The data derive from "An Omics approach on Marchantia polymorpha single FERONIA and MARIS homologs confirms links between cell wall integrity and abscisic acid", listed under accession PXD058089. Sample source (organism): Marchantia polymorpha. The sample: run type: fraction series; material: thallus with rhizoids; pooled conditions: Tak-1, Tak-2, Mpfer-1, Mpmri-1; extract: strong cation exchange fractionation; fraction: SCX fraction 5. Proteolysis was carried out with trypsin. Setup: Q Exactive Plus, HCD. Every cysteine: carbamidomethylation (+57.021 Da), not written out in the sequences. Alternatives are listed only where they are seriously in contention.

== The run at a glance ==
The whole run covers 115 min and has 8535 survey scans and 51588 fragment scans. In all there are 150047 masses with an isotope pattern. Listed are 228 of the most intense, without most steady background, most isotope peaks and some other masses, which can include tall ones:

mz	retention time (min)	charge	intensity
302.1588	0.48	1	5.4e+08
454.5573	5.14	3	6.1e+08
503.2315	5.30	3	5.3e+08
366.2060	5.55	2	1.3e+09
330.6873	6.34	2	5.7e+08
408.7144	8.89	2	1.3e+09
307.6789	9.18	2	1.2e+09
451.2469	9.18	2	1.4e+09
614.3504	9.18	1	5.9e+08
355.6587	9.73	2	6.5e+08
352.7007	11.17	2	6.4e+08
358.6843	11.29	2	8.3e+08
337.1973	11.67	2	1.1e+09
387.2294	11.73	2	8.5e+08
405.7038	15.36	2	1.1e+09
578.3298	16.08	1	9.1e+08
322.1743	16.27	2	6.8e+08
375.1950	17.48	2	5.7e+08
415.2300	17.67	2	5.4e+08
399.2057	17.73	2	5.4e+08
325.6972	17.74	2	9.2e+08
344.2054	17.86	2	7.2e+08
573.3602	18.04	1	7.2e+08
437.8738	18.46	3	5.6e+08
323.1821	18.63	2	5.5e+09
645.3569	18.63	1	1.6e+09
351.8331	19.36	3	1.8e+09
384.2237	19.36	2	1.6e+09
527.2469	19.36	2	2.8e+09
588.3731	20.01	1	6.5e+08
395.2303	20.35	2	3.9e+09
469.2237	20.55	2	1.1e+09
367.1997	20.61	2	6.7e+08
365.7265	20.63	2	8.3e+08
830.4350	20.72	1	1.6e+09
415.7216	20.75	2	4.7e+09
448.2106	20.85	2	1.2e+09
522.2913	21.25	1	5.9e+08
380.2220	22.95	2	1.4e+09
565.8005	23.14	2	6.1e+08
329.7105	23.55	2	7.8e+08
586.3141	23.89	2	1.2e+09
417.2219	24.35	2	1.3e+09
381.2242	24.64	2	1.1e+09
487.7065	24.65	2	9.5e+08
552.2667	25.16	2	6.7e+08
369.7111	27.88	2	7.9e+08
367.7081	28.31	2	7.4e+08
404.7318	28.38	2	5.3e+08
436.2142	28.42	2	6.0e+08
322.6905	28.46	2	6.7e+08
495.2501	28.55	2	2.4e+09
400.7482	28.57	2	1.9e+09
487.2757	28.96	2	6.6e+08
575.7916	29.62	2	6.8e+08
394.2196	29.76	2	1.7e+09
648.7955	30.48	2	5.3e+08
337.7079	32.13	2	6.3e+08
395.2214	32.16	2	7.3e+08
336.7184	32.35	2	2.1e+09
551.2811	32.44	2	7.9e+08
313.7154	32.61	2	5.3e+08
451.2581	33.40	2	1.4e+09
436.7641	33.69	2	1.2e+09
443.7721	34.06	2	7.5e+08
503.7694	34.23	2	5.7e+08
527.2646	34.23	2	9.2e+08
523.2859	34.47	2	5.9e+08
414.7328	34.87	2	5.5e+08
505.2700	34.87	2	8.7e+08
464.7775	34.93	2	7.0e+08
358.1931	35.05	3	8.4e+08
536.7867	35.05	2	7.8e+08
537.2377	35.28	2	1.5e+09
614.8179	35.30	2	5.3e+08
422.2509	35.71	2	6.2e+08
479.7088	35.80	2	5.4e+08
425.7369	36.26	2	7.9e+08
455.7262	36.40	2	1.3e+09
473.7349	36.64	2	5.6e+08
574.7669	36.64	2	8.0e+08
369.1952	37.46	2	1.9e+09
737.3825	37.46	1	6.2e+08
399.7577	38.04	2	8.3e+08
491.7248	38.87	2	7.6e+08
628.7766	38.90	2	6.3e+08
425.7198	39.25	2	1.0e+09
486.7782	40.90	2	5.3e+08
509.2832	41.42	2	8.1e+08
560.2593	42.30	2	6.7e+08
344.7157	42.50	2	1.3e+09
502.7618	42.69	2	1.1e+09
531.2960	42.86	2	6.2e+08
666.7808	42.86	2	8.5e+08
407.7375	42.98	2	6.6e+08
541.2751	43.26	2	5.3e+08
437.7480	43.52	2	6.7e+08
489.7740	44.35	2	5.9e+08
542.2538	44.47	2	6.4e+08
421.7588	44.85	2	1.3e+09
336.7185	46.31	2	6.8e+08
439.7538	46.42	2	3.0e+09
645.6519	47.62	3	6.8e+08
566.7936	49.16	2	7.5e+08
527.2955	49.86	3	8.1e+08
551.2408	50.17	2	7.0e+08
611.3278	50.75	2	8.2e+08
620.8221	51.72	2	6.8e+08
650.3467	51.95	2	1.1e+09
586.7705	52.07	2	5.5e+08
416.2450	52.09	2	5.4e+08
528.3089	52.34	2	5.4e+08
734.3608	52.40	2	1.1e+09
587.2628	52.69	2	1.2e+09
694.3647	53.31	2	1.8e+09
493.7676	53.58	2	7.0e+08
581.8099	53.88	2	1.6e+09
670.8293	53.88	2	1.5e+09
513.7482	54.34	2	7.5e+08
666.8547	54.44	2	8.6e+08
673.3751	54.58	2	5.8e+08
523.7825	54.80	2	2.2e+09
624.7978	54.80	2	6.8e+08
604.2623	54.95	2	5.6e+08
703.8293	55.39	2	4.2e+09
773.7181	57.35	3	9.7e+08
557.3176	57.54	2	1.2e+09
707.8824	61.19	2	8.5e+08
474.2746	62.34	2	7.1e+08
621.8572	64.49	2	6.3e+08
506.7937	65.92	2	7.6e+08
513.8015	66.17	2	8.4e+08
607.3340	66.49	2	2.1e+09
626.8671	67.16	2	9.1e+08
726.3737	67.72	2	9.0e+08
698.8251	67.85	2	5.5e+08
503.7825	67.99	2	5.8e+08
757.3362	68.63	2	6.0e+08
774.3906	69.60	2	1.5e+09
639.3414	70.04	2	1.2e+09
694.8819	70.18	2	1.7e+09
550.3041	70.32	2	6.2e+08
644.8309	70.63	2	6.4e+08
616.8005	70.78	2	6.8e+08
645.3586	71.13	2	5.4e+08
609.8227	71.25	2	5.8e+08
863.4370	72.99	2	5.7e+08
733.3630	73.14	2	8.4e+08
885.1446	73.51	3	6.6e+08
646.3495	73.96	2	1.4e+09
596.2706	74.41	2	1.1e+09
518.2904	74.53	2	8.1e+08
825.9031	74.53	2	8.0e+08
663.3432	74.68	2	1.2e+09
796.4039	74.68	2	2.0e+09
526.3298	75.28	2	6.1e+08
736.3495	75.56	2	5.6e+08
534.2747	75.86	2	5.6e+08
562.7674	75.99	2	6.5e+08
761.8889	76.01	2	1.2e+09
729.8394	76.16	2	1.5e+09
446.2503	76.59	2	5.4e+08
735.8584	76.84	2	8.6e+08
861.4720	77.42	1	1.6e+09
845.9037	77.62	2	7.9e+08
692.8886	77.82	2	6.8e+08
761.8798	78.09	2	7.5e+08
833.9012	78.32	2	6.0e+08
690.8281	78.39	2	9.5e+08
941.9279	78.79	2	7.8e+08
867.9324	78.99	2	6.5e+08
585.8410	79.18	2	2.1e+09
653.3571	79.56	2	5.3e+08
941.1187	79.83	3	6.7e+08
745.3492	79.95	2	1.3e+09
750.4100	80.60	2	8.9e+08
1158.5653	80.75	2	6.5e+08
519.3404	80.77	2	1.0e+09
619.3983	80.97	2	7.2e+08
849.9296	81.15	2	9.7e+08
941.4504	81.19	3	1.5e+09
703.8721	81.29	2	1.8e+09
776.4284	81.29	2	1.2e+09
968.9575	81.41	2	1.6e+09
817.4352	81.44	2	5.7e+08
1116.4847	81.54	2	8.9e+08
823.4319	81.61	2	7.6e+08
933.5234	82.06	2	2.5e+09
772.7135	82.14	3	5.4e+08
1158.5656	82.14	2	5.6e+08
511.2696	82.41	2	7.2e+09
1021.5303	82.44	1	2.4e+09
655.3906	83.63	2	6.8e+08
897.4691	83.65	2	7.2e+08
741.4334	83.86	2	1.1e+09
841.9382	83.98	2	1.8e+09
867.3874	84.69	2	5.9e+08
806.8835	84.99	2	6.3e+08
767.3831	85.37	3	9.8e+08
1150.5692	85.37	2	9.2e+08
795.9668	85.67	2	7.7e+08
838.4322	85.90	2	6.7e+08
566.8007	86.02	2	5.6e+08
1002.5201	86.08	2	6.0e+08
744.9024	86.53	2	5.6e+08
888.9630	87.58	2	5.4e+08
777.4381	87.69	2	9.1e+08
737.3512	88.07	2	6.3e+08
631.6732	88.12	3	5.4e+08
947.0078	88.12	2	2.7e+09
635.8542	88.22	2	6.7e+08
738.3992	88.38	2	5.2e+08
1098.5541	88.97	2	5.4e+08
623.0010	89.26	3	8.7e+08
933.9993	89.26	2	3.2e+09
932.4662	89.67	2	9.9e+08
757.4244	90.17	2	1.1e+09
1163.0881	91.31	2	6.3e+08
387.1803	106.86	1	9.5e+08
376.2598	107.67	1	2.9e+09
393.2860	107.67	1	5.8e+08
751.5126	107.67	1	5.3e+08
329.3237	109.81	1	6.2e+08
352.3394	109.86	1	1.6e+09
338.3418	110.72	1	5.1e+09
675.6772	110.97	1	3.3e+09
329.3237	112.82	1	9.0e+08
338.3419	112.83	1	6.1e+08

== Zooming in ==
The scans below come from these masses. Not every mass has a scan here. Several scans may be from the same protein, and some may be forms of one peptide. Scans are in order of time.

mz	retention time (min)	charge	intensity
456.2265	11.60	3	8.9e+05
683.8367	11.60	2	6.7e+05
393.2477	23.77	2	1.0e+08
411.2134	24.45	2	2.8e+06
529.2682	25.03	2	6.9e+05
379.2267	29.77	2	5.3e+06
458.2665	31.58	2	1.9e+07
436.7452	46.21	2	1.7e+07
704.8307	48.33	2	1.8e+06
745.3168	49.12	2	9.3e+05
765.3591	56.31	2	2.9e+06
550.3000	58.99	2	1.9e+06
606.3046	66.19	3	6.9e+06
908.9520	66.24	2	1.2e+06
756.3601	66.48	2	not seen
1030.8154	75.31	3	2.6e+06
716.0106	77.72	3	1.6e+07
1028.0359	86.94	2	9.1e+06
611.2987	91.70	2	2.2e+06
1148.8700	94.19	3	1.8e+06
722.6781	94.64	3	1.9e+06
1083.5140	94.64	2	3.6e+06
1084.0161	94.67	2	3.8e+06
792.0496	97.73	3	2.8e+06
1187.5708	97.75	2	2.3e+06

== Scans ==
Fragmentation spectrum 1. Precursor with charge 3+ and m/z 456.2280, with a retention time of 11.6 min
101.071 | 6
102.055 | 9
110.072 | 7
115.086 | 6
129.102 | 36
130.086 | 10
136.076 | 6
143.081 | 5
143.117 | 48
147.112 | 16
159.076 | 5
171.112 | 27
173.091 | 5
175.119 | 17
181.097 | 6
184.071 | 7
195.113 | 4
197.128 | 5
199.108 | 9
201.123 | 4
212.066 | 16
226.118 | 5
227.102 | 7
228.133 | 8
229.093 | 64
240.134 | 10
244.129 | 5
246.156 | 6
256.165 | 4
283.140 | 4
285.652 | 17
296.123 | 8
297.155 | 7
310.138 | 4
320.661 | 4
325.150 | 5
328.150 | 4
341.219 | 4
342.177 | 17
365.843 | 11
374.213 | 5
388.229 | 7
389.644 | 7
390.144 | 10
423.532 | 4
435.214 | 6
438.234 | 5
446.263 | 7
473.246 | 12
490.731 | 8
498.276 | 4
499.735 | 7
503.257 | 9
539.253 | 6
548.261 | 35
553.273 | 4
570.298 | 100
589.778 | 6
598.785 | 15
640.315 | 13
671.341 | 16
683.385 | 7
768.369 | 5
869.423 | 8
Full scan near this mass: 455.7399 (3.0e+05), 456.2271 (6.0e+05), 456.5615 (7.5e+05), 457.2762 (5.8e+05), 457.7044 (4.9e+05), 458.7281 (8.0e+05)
Ion assignments: imm Q (101.071), imm E (102.055), imm H (110.072), a2 (143.117), b2 (171.112), y1 (175.119), y2 (246.156), internal-TPE-H2O (310.138), y5²⁺ (320.661), internal-TPE (328.150), y9³⁺ (365.843), y3 (374.213), y7²⁺ (435.214), y8-H2O²⁺ (490.731), y8²⁺ (499.735), y4 (503.257), y9-H2O²⁺ (539.253), y9²⁺ (548.261), y10-H2O²⁺ (589.778), y10²⁺ (598.785), y5 (640.315), y6 (768.369), y7 (869.423)
Match: AVTPETQHEQAR
Estimated confidence: 0.99
Protein: histone deacetylase (AXG93_4019s1130, A0A176WL65)

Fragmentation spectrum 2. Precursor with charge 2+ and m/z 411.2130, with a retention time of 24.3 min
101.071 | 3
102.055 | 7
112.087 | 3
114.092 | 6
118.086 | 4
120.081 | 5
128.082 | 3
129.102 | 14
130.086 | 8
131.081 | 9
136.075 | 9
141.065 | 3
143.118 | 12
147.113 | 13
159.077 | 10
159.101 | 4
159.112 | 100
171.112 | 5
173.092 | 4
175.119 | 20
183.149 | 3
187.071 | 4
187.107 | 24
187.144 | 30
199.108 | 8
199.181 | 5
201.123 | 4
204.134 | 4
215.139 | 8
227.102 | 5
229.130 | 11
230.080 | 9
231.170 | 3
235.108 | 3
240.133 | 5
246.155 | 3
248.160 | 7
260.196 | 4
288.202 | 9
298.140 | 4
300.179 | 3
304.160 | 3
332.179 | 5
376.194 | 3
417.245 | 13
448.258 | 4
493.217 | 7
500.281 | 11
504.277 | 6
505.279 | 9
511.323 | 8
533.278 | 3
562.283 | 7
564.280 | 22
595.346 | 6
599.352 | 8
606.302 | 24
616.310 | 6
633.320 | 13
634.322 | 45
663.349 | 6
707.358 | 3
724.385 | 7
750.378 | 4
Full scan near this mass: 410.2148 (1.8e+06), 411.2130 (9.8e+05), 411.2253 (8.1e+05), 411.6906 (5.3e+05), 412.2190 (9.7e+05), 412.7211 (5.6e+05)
Ion assignments: imm E (102.055), imm R-NH3 (112.087), a2 (131.081), b2-H2O (141.065), b2 (159.077), y1 (175.119), b3-H2O (240.133), y5-CH4SO²⁺ (300.179), y2 (304.160), y5²⁺ (332.179), y3 (417.245), y4-CH4SO (500.281), y4 (564.280), y5-CH4SO (599.352), y5 (663.349), y6 (750.378)
Match: ASVM[+15.9949]LER
Estimated confidence: 0.99
Protein: Eukaryotic translation initiation factor 5B (AXG93_4242s1090, A0A176VVP8)

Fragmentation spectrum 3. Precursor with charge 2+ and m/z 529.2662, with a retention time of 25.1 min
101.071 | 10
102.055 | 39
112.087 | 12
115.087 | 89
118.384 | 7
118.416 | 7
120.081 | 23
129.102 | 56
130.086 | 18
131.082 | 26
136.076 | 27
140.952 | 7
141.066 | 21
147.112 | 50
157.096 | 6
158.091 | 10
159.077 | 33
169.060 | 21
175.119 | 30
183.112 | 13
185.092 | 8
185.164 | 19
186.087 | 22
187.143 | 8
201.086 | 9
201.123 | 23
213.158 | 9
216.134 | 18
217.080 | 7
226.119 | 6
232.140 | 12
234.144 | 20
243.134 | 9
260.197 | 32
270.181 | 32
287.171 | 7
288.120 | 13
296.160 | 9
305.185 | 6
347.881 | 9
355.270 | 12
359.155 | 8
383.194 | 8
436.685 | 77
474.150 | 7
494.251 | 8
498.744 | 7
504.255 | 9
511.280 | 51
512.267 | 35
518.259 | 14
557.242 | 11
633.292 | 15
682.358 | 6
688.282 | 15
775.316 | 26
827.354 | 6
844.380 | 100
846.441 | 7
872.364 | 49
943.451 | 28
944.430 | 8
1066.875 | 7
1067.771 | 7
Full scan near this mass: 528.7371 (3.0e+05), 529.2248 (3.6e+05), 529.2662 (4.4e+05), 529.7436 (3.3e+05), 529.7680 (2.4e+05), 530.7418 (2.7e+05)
Ion assignments: nothing assigned
Match: none found

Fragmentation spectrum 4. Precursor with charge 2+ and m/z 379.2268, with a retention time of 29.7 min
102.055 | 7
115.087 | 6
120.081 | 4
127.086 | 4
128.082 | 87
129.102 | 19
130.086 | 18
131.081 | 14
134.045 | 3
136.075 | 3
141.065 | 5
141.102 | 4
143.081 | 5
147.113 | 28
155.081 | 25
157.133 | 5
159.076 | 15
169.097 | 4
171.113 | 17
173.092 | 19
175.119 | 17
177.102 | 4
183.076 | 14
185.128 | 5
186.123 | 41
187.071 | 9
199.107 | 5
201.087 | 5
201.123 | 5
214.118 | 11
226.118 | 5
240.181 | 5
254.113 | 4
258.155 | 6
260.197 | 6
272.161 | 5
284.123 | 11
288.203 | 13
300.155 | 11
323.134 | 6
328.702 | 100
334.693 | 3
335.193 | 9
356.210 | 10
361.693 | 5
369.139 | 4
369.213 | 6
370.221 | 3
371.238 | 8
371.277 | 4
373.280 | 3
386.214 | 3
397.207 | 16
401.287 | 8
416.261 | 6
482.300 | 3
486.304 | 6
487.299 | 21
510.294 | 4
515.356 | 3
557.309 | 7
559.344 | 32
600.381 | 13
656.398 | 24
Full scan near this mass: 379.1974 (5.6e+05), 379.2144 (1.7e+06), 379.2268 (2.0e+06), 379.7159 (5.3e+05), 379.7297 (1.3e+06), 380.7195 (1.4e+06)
Ion assignments: imm E (102.055), y1-H2O (129.102), y1-NH3 (130.086), y1 (147.113), a2 (171.113), b2 (199.107), y2 (260.197), internal-PGE (284.123), internal-GEI (300.155), y6²⁺ (328.702), parent-H2O²⁺ (370.221), y3 (373.280), internal-PGEI (397.207), internal-PGEIL (510.294), y5 (559.344), y6 (656.398)
Match: TPGEILK
Estimated confidence: 0.80
Protein: DNA damage-binding protein 1 (AXG93_1838s1280, A0A176WEZ4), if the peptide is right

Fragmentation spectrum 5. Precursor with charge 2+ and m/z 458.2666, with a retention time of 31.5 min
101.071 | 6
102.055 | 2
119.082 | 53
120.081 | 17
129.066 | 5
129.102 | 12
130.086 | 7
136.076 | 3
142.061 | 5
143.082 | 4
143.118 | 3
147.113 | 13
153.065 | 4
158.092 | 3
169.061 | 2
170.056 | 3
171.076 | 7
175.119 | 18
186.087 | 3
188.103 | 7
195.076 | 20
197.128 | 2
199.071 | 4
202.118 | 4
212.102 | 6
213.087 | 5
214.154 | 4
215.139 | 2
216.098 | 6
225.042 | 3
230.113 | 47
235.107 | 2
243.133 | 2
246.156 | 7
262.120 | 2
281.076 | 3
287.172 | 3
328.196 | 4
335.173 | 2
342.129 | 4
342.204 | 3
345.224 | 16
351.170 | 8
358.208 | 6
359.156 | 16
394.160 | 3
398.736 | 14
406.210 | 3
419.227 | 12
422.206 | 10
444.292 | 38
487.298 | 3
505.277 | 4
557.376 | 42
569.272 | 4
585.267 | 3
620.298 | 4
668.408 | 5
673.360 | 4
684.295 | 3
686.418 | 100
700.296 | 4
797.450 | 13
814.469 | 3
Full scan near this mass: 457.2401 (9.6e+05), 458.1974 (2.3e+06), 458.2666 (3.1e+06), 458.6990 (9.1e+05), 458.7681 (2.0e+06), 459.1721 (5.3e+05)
Ion assignments: imm Q (101.071), imm E (102.055), y1-NH3 (158.092), y1 (175.119), a2 (202.118), b2-H2O (212.102), b2-NH3 (213.087), internal-EI-CO (215.139), b2 (230.113), internal-EI (243.133), y2 (246.156), y3-NH3 (328.196), b3-NH3 (342.129), internal-EIV (342.204), y3 (345.224), b3 (359.156), y7-H2O²⁺ (398.736), y4 (444.292), y5 (557.376), y6-H2O (668.408), y6 (686.418), y7-NH3 (797.450), y7 (814.469)
Match: TQEIVVAR
Estimated confidence: 0.99
Protein: DNA damage-binding protein 1 (AXG93_1838s1280, A0A176WEZ4)

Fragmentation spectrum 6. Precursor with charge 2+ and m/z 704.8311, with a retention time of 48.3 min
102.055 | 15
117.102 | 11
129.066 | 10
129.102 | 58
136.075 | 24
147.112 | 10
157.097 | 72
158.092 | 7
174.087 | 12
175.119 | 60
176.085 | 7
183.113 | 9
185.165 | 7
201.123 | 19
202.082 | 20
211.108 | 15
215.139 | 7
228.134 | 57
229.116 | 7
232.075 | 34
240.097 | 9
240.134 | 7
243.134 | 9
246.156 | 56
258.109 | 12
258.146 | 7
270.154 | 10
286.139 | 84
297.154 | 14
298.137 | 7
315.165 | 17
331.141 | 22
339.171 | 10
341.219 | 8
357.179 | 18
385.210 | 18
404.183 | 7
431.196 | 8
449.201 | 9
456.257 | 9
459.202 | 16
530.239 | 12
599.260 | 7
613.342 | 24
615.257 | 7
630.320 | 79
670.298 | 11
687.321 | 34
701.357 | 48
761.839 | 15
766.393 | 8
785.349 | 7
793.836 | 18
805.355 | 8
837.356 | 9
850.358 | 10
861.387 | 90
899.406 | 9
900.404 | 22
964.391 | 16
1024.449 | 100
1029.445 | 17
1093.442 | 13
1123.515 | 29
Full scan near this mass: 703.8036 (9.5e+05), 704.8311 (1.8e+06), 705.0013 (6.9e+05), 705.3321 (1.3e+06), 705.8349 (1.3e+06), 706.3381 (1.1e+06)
Ion assignments: imm E (102.055), a2 (129.102), imm Y (136.075), b2 (157.097), y1-NH3 (158.092), y1 (175.119), internal-VE-CO (201.123), internal-VE-H2O (211.108), internal-VE (229.116), internal-CA (232.075), y2 (246.156), internal-ADA (258.109), a3 (258.146), b3 (286.139), b4 (385.210), y8²⁺ (431.196), y6 (630.320), y7 (701.357), y8 (861.387), y9 (1024.449), y10 (1123.515)
Match: GVEVYCAPTADAR
Estimated confidence: 0.99
Protein: cyanoalanine nitrilase (AXG93_2415s1210, A0A176VW71)

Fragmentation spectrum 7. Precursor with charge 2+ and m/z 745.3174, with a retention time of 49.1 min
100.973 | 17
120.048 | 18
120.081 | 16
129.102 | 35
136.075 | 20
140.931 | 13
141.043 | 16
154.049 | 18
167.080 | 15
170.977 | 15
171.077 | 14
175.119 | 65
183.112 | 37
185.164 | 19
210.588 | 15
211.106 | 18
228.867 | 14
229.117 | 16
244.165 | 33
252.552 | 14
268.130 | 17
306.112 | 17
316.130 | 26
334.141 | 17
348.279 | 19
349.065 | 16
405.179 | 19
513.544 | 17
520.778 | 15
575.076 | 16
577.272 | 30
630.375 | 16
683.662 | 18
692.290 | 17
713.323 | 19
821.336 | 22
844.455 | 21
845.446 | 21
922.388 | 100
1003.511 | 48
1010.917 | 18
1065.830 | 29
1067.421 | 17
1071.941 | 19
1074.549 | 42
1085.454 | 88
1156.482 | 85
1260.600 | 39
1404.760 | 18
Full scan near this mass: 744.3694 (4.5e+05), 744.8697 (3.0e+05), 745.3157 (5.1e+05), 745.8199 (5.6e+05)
Ion assignments: imm Y (136.075), y1 (175.119), internal-SM[+15.9949]A (306.112), b3-H2O (316.130), b3 (334.141), b4 (405.179), y4 (577.272), y5 (692.290), y6 (821.336), y7 (922.388), y8 (1085.454), y9 (1156.482)
Match: VSM[+15.9949]AYTEDSEWR
Estimated confidence: 0.99
Protein: Uncharacterized protein (Mp_4g12620, A0AAF6B988)

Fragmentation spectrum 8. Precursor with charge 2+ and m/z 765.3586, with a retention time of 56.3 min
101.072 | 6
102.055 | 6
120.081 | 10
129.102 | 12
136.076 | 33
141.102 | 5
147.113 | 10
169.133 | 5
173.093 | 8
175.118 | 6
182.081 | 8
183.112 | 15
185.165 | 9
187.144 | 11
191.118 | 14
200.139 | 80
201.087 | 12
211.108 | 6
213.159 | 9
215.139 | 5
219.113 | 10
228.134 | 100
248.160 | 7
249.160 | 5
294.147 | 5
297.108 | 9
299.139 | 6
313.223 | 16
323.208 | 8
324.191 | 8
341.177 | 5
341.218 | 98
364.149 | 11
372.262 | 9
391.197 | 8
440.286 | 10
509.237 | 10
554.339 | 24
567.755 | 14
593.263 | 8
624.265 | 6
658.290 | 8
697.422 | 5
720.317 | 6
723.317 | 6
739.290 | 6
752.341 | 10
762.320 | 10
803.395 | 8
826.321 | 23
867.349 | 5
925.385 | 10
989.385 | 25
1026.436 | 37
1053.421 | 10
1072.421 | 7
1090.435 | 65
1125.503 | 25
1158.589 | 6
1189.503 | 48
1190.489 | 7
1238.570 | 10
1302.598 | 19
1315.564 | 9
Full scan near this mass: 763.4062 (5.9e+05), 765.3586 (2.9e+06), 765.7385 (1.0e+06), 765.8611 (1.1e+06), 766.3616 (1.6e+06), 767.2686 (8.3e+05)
Ion assignments: y1-H2O (129.102), imm Y (136.076), y1 (147.113), internal-LV-CO (185.165), a2 (200.139), b2-NH3 (211.108), internal-LV (213.159), b2 (228.134), y2 (294.147), a3 (313.223), b3-H2O (323.208), b3-NH3 (324.191), b3 (341.218), b4 (440.286), y4 (509.237), y5 (624.265), y6 (739.290), y7-CH4SO (762.320), y7 (826.321), y8-CH4SO (925.385), y8 (989.385), y9-CH4SO (1026.436), y9-H2O (1072.421), y9 (1090.435), y10-CH4SO (1125.503), y10 (1189.503), y11 (1302.598)
Match: NLLVTYSDDNTM[+15.9949]K
Estimated confidence: 0.99
Protein: WD40 repeat-containing protein SMU1 (Mp_4g04520, A0AAF6B6C4)

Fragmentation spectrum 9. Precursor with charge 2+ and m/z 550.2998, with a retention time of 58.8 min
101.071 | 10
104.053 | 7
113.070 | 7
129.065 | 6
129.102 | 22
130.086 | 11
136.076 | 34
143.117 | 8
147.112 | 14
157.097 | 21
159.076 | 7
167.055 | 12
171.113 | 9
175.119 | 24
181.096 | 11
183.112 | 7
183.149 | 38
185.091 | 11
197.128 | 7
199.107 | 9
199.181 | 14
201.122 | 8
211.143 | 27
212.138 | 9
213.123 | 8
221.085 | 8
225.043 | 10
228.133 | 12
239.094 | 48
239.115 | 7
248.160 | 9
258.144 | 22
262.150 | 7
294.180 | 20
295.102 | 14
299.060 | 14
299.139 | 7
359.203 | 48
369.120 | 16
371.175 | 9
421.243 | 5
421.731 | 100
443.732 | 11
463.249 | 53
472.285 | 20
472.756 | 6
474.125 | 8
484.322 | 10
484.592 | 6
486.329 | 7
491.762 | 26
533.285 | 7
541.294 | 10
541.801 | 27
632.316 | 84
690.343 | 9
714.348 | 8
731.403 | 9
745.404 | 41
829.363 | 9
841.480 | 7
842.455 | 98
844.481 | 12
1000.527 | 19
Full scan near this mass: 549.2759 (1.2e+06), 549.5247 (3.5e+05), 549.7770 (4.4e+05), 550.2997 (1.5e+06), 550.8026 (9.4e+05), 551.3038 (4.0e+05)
Ion assignments: a2 (129.102), b2 (157.097), internal-GT (159.076), internal-TP-CO (171.113), y1 (175.119), internal-TP-H2O (181.096), internal-PL-CO (183.149), internal-PS (185.091), internal-TP (199.107), internal-PL (211.143), b3 (258.144), y2 (262.150), y3 (359.203), internal-PLC (371.175), y7²⁺ (421.731), y8-H2O²⁺ (463.249), y4 (472.285), y9-H2O²⁺ (491.762), parent-H2O²⁺ (541.294), y5 (632.316), y6 (745.404), y7 (842.455), y9 (1000.527)
Match: VGTPLCIPSR
Estimated confidence: 0.99
Protein: Eukaryotic translation initiation factor 5B (AXG93_4242s1090, A0A176VVP8)

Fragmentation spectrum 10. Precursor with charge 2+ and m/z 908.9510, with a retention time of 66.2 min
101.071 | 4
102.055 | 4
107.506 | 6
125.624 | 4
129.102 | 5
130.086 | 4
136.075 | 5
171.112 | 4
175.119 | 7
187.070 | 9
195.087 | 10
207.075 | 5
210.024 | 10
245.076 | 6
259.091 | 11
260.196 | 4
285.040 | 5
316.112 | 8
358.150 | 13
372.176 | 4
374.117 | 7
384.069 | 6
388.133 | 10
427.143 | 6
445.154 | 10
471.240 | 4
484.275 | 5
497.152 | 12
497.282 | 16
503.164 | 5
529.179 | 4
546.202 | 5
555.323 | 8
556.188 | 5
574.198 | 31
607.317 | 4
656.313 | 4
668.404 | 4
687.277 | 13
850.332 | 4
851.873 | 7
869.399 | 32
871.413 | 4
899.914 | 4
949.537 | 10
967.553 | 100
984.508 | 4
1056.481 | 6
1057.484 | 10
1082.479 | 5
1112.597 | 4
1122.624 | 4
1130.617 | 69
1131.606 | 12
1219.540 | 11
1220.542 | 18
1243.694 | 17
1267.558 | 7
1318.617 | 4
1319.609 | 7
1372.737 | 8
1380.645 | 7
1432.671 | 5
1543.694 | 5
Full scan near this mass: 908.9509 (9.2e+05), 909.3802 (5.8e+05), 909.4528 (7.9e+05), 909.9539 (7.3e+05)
Ion assignments: imm E (102.055), y1-H2O (129.102), y1-NH3 (130.086), imm Y (136.075), internal-LG (171.112), b2 (187.070), internal-GH (195.087), internal-DE (245.076), internal-EE (259.091), y2 (260.196), b3 (316.112), internal-EEI (372.176), internal-DEE (374.117), internal-EEE (388.133), b4-H2O (427.143), b4 (445.154), y9²⁺ (484.275), a5 (546.202), y5 (555.323), b5-H2O (556.188), b5 (574.198), internal-PTTLGH (607.317), y6 (668.404), b6 (687.277), b7 (850.332), y9-H2O (949.537), y9 (967.553), y10-H2O (1112.597), y10 (1130.617), y11 (1243.694), b12 (1319.609), y12 (1372.737)
Match: ADEEEIYPTTLGHTIK
Estimated confidence: 0.99
Protein: WD40 repeat-containing protein SMU1 (Mp_4g04520, A0AAF6B6C4)

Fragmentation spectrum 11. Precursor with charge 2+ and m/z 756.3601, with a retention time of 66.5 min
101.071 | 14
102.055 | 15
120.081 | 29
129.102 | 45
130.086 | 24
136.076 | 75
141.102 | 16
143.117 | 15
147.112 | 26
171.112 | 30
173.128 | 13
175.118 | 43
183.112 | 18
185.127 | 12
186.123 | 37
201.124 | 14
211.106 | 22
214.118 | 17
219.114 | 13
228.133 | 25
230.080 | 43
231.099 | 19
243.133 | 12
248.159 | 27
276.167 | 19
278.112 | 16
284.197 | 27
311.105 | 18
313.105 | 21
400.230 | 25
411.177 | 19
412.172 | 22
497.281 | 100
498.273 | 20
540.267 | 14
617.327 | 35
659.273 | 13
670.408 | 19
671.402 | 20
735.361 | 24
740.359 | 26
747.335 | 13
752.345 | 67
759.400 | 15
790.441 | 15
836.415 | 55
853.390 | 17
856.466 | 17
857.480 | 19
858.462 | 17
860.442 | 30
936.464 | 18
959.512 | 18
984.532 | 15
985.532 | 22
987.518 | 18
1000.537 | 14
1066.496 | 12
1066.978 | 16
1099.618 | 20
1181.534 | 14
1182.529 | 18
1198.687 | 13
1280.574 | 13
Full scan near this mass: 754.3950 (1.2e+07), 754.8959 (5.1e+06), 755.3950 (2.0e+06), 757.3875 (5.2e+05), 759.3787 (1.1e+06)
Ion assignments: imm E (102.055), y1 (175.118), b2 (231.099), y2 (276.167), y7 (735.361), parent-NH3²⁺ (747.335), y8 (836.415), y11 (1181.534), y11 isotope (1182.529)
Match: TEVDMVTGSLSDTR selected as M+1
Estimated confidence: 0.65
Protein: DNA damage-binding protein 1 (AXG93_1838s1280, A0A176WEZ4), if the peptide is right

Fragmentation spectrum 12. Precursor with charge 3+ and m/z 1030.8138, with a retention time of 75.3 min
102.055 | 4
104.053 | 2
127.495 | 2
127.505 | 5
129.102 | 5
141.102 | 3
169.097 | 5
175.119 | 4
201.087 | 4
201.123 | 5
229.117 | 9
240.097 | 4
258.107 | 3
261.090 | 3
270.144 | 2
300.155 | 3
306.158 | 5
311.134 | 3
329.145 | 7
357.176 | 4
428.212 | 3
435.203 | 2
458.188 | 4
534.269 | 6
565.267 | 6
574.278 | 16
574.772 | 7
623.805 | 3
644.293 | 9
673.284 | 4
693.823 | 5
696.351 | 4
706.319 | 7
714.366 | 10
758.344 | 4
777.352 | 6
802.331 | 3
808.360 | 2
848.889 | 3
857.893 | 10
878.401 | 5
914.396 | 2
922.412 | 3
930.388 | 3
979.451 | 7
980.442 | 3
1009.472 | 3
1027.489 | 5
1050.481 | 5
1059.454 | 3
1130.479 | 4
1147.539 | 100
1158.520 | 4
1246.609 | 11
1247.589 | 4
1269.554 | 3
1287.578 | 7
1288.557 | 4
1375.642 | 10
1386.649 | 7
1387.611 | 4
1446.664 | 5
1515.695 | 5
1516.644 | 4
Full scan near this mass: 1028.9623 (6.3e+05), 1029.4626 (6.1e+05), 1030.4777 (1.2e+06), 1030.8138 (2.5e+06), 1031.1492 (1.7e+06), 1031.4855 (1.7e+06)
Ion assignments: a1 (102.055), imm M (104.053), internal-PA-CO (141.102), internal-PA (169.097), y1 (175.119), internal-AE (201.087), a2 (201.123), b2 (229.117), internal-EQ-H2O (240.097), internal-EQ (258.107), internal-EM (261.090), internal-PAT (270.144), internal-AEV (300.155), y2 (306.158), internal-EQA-H2O (311.134), internal-EQA (329.145), internal-VEQ (357.176), internal-VEQA (428.212), y3 (435.203), internal-EQAE (458.188), y4 (534.269), y11-H2O²⁺ (565.267), y11²⁺ (574.278), y12²⁺ (623.805), b11²⁺ (644.293), internal-PSEMEV (673.284), b12²⁺ (693.823), b6-H2O (696.351), y6 (706.319), b6 (714.366), b13²⁺ (758.344), y7 (777.352), b15-H2O²⁺ (848.889), b15²⁺ (857.893), y8 (878.401), b16²⁺ (922.412), y9 (979.451), b9-H2O (1009.472), b9 (1027.489), y10 (1050.481), y11 (1147.539), b10 (1158.520), y12 (1246.609), b11-H2O (1269.554), b11 (1287.578), y13 (1375.642), b12 (1386.649), y14 (1446.664), b13 (1515.695)
Match: EVVKEEPSEMEVEQAEVPATTAGDVEMR selected as M+1
Estimated confidence: 0.99
Protein: histone deacetylase (AXG93_4019s1130, A0A176WL65)

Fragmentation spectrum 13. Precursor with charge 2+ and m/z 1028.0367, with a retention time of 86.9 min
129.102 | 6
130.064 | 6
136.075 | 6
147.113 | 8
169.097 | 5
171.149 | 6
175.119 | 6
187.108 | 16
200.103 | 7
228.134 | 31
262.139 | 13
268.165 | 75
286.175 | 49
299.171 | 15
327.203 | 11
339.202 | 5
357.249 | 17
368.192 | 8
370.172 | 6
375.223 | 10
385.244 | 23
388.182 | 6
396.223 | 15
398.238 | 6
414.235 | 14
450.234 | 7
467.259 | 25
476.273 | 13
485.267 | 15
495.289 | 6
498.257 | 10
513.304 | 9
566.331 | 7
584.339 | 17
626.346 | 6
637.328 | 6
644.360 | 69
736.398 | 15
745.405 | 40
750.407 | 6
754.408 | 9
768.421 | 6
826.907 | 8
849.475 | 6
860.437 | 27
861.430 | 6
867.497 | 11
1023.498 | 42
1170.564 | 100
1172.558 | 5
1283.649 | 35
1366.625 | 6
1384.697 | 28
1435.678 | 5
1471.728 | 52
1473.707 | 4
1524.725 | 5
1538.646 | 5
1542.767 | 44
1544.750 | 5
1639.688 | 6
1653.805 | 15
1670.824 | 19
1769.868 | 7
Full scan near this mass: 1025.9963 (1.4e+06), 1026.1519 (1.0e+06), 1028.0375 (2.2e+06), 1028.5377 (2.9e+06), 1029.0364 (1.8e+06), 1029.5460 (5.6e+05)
Ion assignments: y1-H2O (129.102), imm Y (136.075), y1 (147.113), b2-H2O (169.097), b2 (187.108), internal-QA (200.103), internal-VQ (228.134), y2 (262.139), b3-H2O (268.165), b3 (286.175), internal-VQA (299.171), internal-VVQ (327.203), a4 (357.249), y3 (375.223), b4 (385.244), internal-QAST (388.182), internal-VVQA (398.238), internal-SVVQ (414.235), y4 (476.273), b5-H2O (495.289), internal-PATLD (498.257), b5 (513.304), b6-H2O (566.331), b6 (584.339), y6-H2O (626.346), y6 (644.360), y7 (745.405), b8-H2O (754.408), y15-H2O²⁺ (826.907), y8 (860.437), b9-H2O (867.497), y9 (1023.498), y10 (1170.564), y11 (1283.649), y12 (1384.697), y13 (1471.728), y14 (1542.767), y15-NH3 (1653.805), y15 (1670.824)
Match: VSVVQASTIFYDTPATLDK
Estimated confidence: 0.99
Protein: cyanoalanine nitrilase (AXG93_2415s1210, A0A176VW71)

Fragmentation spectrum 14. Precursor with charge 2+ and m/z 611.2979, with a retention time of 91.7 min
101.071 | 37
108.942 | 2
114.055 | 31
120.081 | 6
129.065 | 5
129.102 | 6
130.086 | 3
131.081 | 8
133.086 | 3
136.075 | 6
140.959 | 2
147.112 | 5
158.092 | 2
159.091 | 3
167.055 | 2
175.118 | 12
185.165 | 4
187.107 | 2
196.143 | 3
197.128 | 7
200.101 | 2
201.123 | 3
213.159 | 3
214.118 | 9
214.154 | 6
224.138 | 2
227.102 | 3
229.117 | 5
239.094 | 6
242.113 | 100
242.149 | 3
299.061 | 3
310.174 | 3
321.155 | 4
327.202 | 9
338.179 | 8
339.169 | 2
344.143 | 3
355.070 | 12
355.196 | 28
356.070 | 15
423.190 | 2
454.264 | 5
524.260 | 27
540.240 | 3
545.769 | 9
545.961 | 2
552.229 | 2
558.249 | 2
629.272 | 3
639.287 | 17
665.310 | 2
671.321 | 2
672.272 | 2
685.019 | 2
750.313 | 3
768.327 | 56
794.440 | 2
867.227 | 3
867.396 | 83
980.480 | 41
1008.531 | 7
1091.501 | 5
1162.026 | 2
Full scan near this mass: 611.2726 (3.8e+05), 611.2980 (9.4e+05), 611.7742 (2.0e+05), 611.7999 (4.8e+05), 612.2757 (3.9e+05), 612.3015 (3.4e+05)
Ion assignments: imm Q (101.071), b1 (114.055), imm Y (136.075), y1-NH3 (158.092), imm W (159.091), y1 (175.118), internal-IV-CO (185.165), internal-VE-CO (201.123), internal-IV (213.159), a2 (214.118), internal-QI-CO (214.154), internal-VE (229.117), b2 (242.113), internal-QI (242.149), y2-NH3 (321.155), a3 (327.202), y2 (338.179), internal-VED (344.143), b3 (355.196), b4 (454.264), y3 (524.260), y8-H2O²⁺ (545.769), y4 (639.287), y5-H2O (750.313), y5 (768.327), y6 (867.396), y7 (980.480)
Match: [+42.0106]-AQIVEDWYR
Estimated confidence: 0.99
Protein: Derlin (Mp_6g21000, A0AAF6BUC8)

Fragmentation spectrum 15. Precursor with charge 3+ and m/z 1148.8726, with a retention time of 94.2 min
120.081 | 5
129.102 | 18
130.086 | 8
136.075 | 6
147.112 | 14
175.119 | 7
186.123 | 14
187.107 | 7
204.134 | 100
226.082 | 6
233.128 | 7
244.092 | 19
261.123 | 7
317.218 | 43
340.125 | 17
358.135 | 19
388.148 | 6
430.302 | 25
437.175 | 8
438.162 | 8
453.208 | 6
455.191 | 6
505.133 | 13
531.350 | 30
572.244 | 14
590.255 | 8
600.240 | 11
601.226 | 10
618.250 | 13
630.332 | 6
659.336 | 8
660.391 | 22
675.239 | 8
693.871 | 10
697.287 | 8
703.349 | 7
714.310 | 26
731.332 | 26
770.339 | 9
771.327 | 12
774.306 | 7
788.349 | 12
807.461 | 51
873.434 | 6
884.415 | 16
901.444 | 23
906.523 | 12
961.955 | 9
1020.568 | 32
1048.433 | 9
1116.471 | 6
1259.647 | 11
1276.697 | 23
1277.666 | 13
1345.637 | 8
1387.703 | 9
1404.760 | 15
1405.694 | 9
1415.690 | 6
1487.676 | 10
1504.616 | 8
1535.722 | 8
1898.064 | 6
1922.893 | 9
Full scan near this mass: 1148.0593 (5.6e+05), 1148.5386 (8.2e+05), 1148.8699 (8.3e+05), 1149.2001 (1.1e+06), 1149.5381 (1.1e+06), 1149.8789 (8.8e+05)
Ion assignments: nothing assigned
Match: no reliable match

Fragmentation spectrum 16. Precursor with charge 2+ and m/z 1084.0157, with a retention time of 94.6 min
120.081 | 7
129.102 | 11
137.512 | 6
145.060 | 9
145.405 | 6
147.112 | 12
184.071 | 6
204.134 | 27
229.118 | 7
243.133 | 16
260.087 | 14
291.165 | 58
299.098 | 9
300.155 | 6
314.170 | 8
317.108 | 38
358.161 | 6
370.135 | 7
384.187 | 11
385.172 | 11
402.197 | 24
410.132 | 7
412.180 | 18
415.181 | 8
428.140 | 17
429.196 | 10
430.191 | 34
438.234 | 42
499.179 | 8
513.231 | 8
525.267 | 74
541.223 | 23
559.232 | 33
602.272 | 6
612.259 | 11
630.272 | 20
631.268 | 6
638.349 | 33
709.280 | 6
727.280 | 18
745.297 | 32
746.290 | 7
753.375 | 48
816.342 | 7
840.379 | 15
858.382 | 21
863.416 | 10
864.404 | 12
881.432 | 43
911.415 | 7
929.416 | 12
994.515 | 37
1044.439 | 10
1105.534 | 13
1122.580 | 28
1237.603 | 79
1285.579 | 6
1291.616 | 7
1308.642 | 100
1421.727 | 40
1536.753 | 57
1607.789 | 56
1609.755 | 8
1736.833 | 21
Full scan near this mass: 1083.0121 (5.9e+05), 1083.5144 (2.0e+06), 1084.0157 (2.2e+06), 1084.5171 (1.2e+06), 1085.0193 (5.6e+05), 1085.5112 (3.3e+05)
Ion assignments: imm F (120.081), y1-H2O (129.102), b2 (145.060), y1 (147.112), b3-H2O (184.071), y2 (204.134), internal-DL (229.118), internal-LE (243.133), internal-SGD (260.087), y3 (291.165), b4-H2O (299.098), internal-ADL (300.155), internal-LEA (314.170), b4 (317.108), internal-DLE (358.161), a5 (402.197), b5-H2O (412.180), internal-GDLE (415.181), internal-DLEA (429.196), b5 (430.191), y4 (438.234), y5 (525.267), b6-H2O (541.223), b6 (559.232), a7 (602.272), b7-H2O (612.259), b7 (630.272), y6 (638.349), b8-H2O (727.280), b8 (745.297), y7 (753.375), b9-H2O (840.379), b9 (858.382), y8-H2O (863.416), y8-NH3 (864.404), y8 (881.432), b10-H2O (911.415), b10 (929.416), y9 (994.515), b11 (1044.439), y10 (1122.580), y11 (1237.603), b13 (1285.579), y12-NH3 (1291.616), y12 (1308.642), y13 (1421.727), y14 (1536.753), y15 (1607.789), y16 (1736.833)
Match: GSGDLEADLADQLQDLSFSGK selected as M+1
Estimated confidence: 0.99
Protein: Eukaryotic translation initiation factor 5B (AXG93_4242s1090, A0A176VVP8)

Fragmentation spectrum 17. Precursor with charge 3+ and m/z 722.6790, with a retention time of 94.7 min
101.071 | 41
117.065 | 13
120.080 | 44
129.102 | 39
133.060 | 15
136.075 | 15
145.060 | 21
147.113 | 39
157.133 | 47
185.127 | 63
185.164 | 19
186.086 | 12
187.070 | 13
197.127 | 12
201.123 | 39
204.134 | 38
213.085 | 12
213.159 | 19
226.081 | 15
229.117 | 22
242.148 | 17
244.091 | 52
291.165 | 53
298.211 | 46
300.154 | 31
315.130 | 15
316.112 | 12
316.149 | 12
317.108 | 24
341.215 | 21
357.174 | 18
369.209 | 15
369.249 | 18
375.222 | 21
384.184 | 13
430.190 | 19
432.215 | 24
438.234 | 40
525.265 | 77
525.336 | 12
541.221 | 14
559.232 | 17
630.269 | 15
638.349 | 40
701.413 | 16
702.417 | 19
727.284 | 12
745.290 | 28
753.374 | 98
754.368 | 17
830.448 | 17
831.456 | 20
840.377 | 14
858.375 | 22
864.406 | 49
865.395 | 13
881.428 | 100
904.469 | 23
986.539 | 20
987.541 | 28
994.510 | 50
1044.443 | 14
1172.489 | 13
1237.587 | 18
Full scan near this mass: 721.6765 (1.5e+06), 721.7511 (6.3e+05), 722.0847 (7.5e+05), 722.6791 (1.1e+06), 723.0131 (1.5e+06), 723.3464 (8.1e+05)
Ion assignments: imm Q (101.071), a2 (117.065), imm F (120.080), y1-H2O (129.102), b2 (145.060), y1 (147.113), internal-AD (187.070), internal-LS (201.123), y2 (204.134), internal-DL (229.117), internal-QL (242.148), internal-DQ (244.091), y3 (291.165), internal-ADL (300.154), internal-ADQ (315.130), internal-EAD (316.112), internal-DLS (316.149), b4 (317.108), internal-DQL (357.174), b5 (430.190), y8-H2O²⁺ (432.215), y4 (438.234), y5 (525.265), b6-H2O (541.221), b6 (559.232), b7 (630.269), y6 (638.349), b8-H2O (727.284), b8 (745.290), y7 (753.374), b9-H2O (840.377), b9 (858.375), y8-NH3 (864.406), y8 (881.428), y9 (994.510), b11 (1044.443), b12 (1172.489), y11 (1237.587)
Match: GSGDLEADLADQLQDLSFSGK
Estimated confidence: 0.99
Protein: Eukaryotic translation initiation factor 5B (AXG93_4242s1090, A0A176VVP8)
Likely co-fragmented peptide: ALLAPASLIAANAGVEGAVVVEK, charge 3, m/z 721.75; its peaks: b2 (185.127), b3 (298.211), b4 (369.249), y3 (375.222), y7 (701.413)

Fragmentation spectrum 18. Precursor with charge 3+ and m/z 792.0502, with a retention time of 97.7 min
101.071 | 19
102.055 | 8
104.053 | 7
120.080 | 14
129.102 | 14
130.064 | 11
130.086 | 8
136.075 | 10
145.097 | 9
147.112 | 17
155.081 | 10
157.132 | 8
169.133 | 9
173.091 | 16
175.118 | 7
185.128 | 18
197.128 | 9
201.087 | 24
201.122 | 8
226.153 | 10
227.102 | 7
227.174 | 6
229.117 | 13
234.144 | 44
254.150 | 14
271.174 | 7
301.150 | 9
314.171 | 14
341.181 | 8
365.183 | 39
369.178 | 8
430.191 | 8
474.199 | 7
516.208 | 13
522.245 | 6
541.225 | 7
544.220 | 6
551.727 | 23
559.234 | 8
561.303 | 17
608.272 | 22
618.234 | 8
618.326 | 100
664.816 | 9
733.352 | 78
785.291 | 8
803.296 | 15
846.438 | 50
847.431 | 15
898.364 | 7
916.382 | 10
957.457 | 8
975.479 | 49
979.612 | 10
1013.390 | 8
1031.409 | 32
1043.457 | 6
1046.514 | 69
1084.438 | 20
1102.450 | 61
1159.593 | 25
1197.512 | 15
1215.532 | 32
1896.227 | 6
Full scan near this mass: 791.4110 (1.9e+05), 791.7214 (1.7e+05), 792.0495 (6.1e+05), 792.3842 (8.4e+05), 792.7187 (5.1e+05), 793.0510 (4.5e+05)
Ion assignments: imm Q (101.071), imm E (102.055), imm M (104.053), y1-H2O (129.102), y1-NH3 (130.086), a2 (145.097), y1 (147.112), b2-H2O (155.081), internal-AL-CO (157.132), internal-PV-CO (169.133), b2 (173.091), internal-AL (185.128), internal-PV (197.128), internal-AE (201.087), internal-DL-CO (201.122), internal-LL (227.174), internal-DL (229.117), y2 (234.144), internal-GPV (254.150), b3 (301.150), internal-LAE (314.171), y3 (365.183), internal-DGPV (369.178), b4 (430.191), b5-H2O (541.225), b5 (559.234), y5 (561.303), y6 (618.326), y7 (733.352), b7-H2O (785.291), b7 (803.296), y8 (846.438), b8 (916.382), y9-H2O (957.457), y9 (975.479), b9 (1031.409), y10 (1046.514), b10-H2O (1084.438), b10 (1102.450), y11 (1159.593), b11-H2O (1197.512), b11 (1215.532)
Match: TAQEEEDLDALLAELDGPVMSK
Estimated confidence: 0.99
Protein: Eukaryotic translation initiation factor 5B (AXG93_4242s1090, A0A176VVP8)

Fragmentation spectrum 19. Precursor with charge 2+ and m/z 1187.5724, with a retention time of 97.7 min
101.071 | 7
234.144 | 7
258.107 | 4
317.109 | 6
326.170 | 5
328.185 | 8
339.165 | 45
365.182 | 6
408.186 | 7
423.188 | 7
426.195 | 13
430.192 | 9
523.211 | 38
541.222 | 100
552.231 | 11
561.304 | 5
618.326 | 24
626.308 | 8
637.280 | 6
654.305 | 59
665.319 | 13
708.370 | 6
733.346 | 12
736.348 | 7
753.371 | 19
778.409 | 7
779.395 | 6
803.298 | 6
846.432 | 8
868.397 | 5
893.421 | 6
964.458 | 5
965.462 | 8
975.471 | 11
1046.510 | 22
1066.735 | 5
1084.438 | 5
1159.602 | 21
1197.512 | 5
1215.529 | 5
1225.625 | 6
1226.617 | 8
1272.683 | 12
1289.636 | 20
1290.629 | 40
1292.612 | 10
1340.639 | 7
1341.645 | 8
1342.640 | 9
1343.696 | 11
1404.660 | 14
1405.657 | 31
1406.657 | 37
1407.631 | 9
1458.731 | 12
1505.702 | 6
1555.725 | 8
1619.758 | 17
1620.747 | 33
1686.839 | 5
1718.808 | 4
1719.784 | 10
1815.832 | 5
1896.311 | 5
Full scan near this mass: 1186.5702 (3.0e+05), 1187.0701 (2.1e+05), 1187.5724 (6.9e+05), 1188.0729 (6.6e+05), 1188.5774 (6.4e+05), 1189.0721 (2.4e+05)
The same neutral mass as scan 18, in a different charge state and at about the same time. Shared peaks include scan 18's y3, y5, y6, y7, y8, y9, y10 and y11.
Ion assignments: imm Q (101.071), y2 (234.144), y3 (365.182), b4 (430.192), b5-H2O (541.222), y5 (561.304), y6 (618.326), y7 (733.346), b7 (803.298), y8 (846.432), y18-NH3²⁺ (964.458), y9 (975.471), y10 (1046.510), b10-H2O (1084.438), y11 (1159.602), b11-H2O (1197.512), b11 (1215.529), y12 (1272.683), y13 (1343.696), y14 (1458.731), y16 (1686.839)
Match: TAQEEEDLDALLAELDGPVMSK
Estimated confidence: 0.99
Protein: Eukaryotic translation initiation factor 5B (AXG93_4242s1090, A0A176VVP8)

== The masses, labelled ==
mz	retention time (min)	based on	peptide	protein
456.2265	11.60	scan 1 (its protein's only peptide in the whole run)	AVTPETQHEQAR	histone deacetylase (A0A176WL65) (rests on one peptide)
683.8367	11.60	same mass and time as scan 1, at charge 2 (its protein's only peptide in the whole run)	AVTPETQHEQAR	histone deacetylase (A0A176WL65) (rests on one peptide)
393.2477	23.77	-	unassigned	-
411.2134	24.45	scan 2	ASVM[+15.9949]LER	Eukaryotic translation initiation factor 5B (A0A176VVP8)
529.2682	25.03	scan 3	unassigned	-
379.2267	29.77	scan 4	TPGEILK (uncertain)	DNA damage-binding protein 1 (A0A176WEZ4), if the peptide is right
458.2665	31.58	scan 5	TQEIVVAR	DNA damage-binding protein 1 (A0A176WEZ4)
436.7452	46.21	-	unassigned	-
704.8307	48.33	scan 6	GVEVYCAPTADAR	cyanoalanine nitrilase (A0A176VW71)
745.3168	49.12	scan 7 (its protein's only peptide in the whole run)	VSM[+15.9949]AYTEDSEWR	Uncharacterized protein (A0AAF6B988) (rests on one peptide)
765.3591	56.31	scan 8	NLLVTYSDDNTM[+15.9949]K	WD40 repeat-containing protein SMU1 (A0AAF6B6C4)
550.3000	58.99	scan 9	VGTPLCIPSR	Eukaryotic translation initiation factor 5B (A0A176VVP8)
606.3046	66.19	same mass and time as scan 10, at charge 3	ADEEEIYPTTLGHTIK	WD40 repeat-containing protein SMU1 (A0AAF6B6C4)
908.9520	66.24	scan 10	ADEEEIYPTTLGHTIK	WD40 repeat-containing protein SMU1 (A0AAF6B6C4)
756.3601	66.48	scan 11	TEVDMVTGSLSDTR selected as M+1 (uncertain)	DNA damage-binding protein 1 (A0A176WEZ4), if the peptide is right
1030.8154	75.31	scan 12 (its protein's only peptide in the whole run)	EVVKEEPSEMEVEQAEVPATTAGDVEMR selected as M+1	histone deacetylase (A0A176WL65) (rests on one peptide)
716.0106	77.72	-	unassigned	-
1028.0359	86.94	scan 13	VSVVQASTIFYDTPATLDK	cyanoalanine nitrilase (A0A176VW71)
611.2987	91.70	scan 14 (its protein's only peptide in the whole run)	[+42.0106]-AQIVEDWYR	Derlin (A0AAF6BUC8) (rests on one peptide)
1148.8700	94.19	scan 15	unassigned	-
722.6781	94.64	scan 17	GSGDLEADLADQLQDLSFSGK	Eukaryotic translation initiation factor 5B (A0A176VVP8)
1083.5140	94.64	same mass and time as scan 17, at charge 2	GSGDLEADLADQLQDLSFSGK	Eukaryotic translation initiation factor 5B (A0A176VVP8)
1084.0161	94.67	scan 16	GSGDLEADLADQLQDLSFSGK selected as M+1	Eukaryotic translation initiation factor 5B (A0A176VVP8)
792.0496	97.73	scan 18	TAQEEEDLDALLAELDGPVMSK	Eukaryotic translation initiation factor 5B (A0A176VVP8)
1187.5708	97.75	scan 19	TAQEEEDLDALLAELDGPVMSK	Eukaryotic translation initiation factor 5B (A0A176VVP8)

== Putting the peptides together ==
- Scans 1 and 12: 2 peptides of histone deacetylase (AXG93_4019s1130, A0A176WL65). These scans cover residues 86-97 and 519-546 of its 761 residues.
- Scans 2, 9, 16, 17, 18 and 19: 4 peptides of Eukaryotic translation initiation factor 5B (AXG93_4242s1090, A0A176VVP8). These scans cover residues 62-82, 504-525, 1335-1341 and 1436-1445 of its 1601 residues.
- Scans 6 and 13: 2 peptides of cyanoalanine nitrilase (AXG93_2415s1210, A0A176VW71). These scans cover residues 30-48 and 205-217 of its 342 residues.
- Scans 8 and 10: 2 peptides of WD40 repeat-containing protein SMU1 (Mp_4g04520, A0AAF6B6C4). These scans cover residues 195-210 and 497-509 of its 513 residues.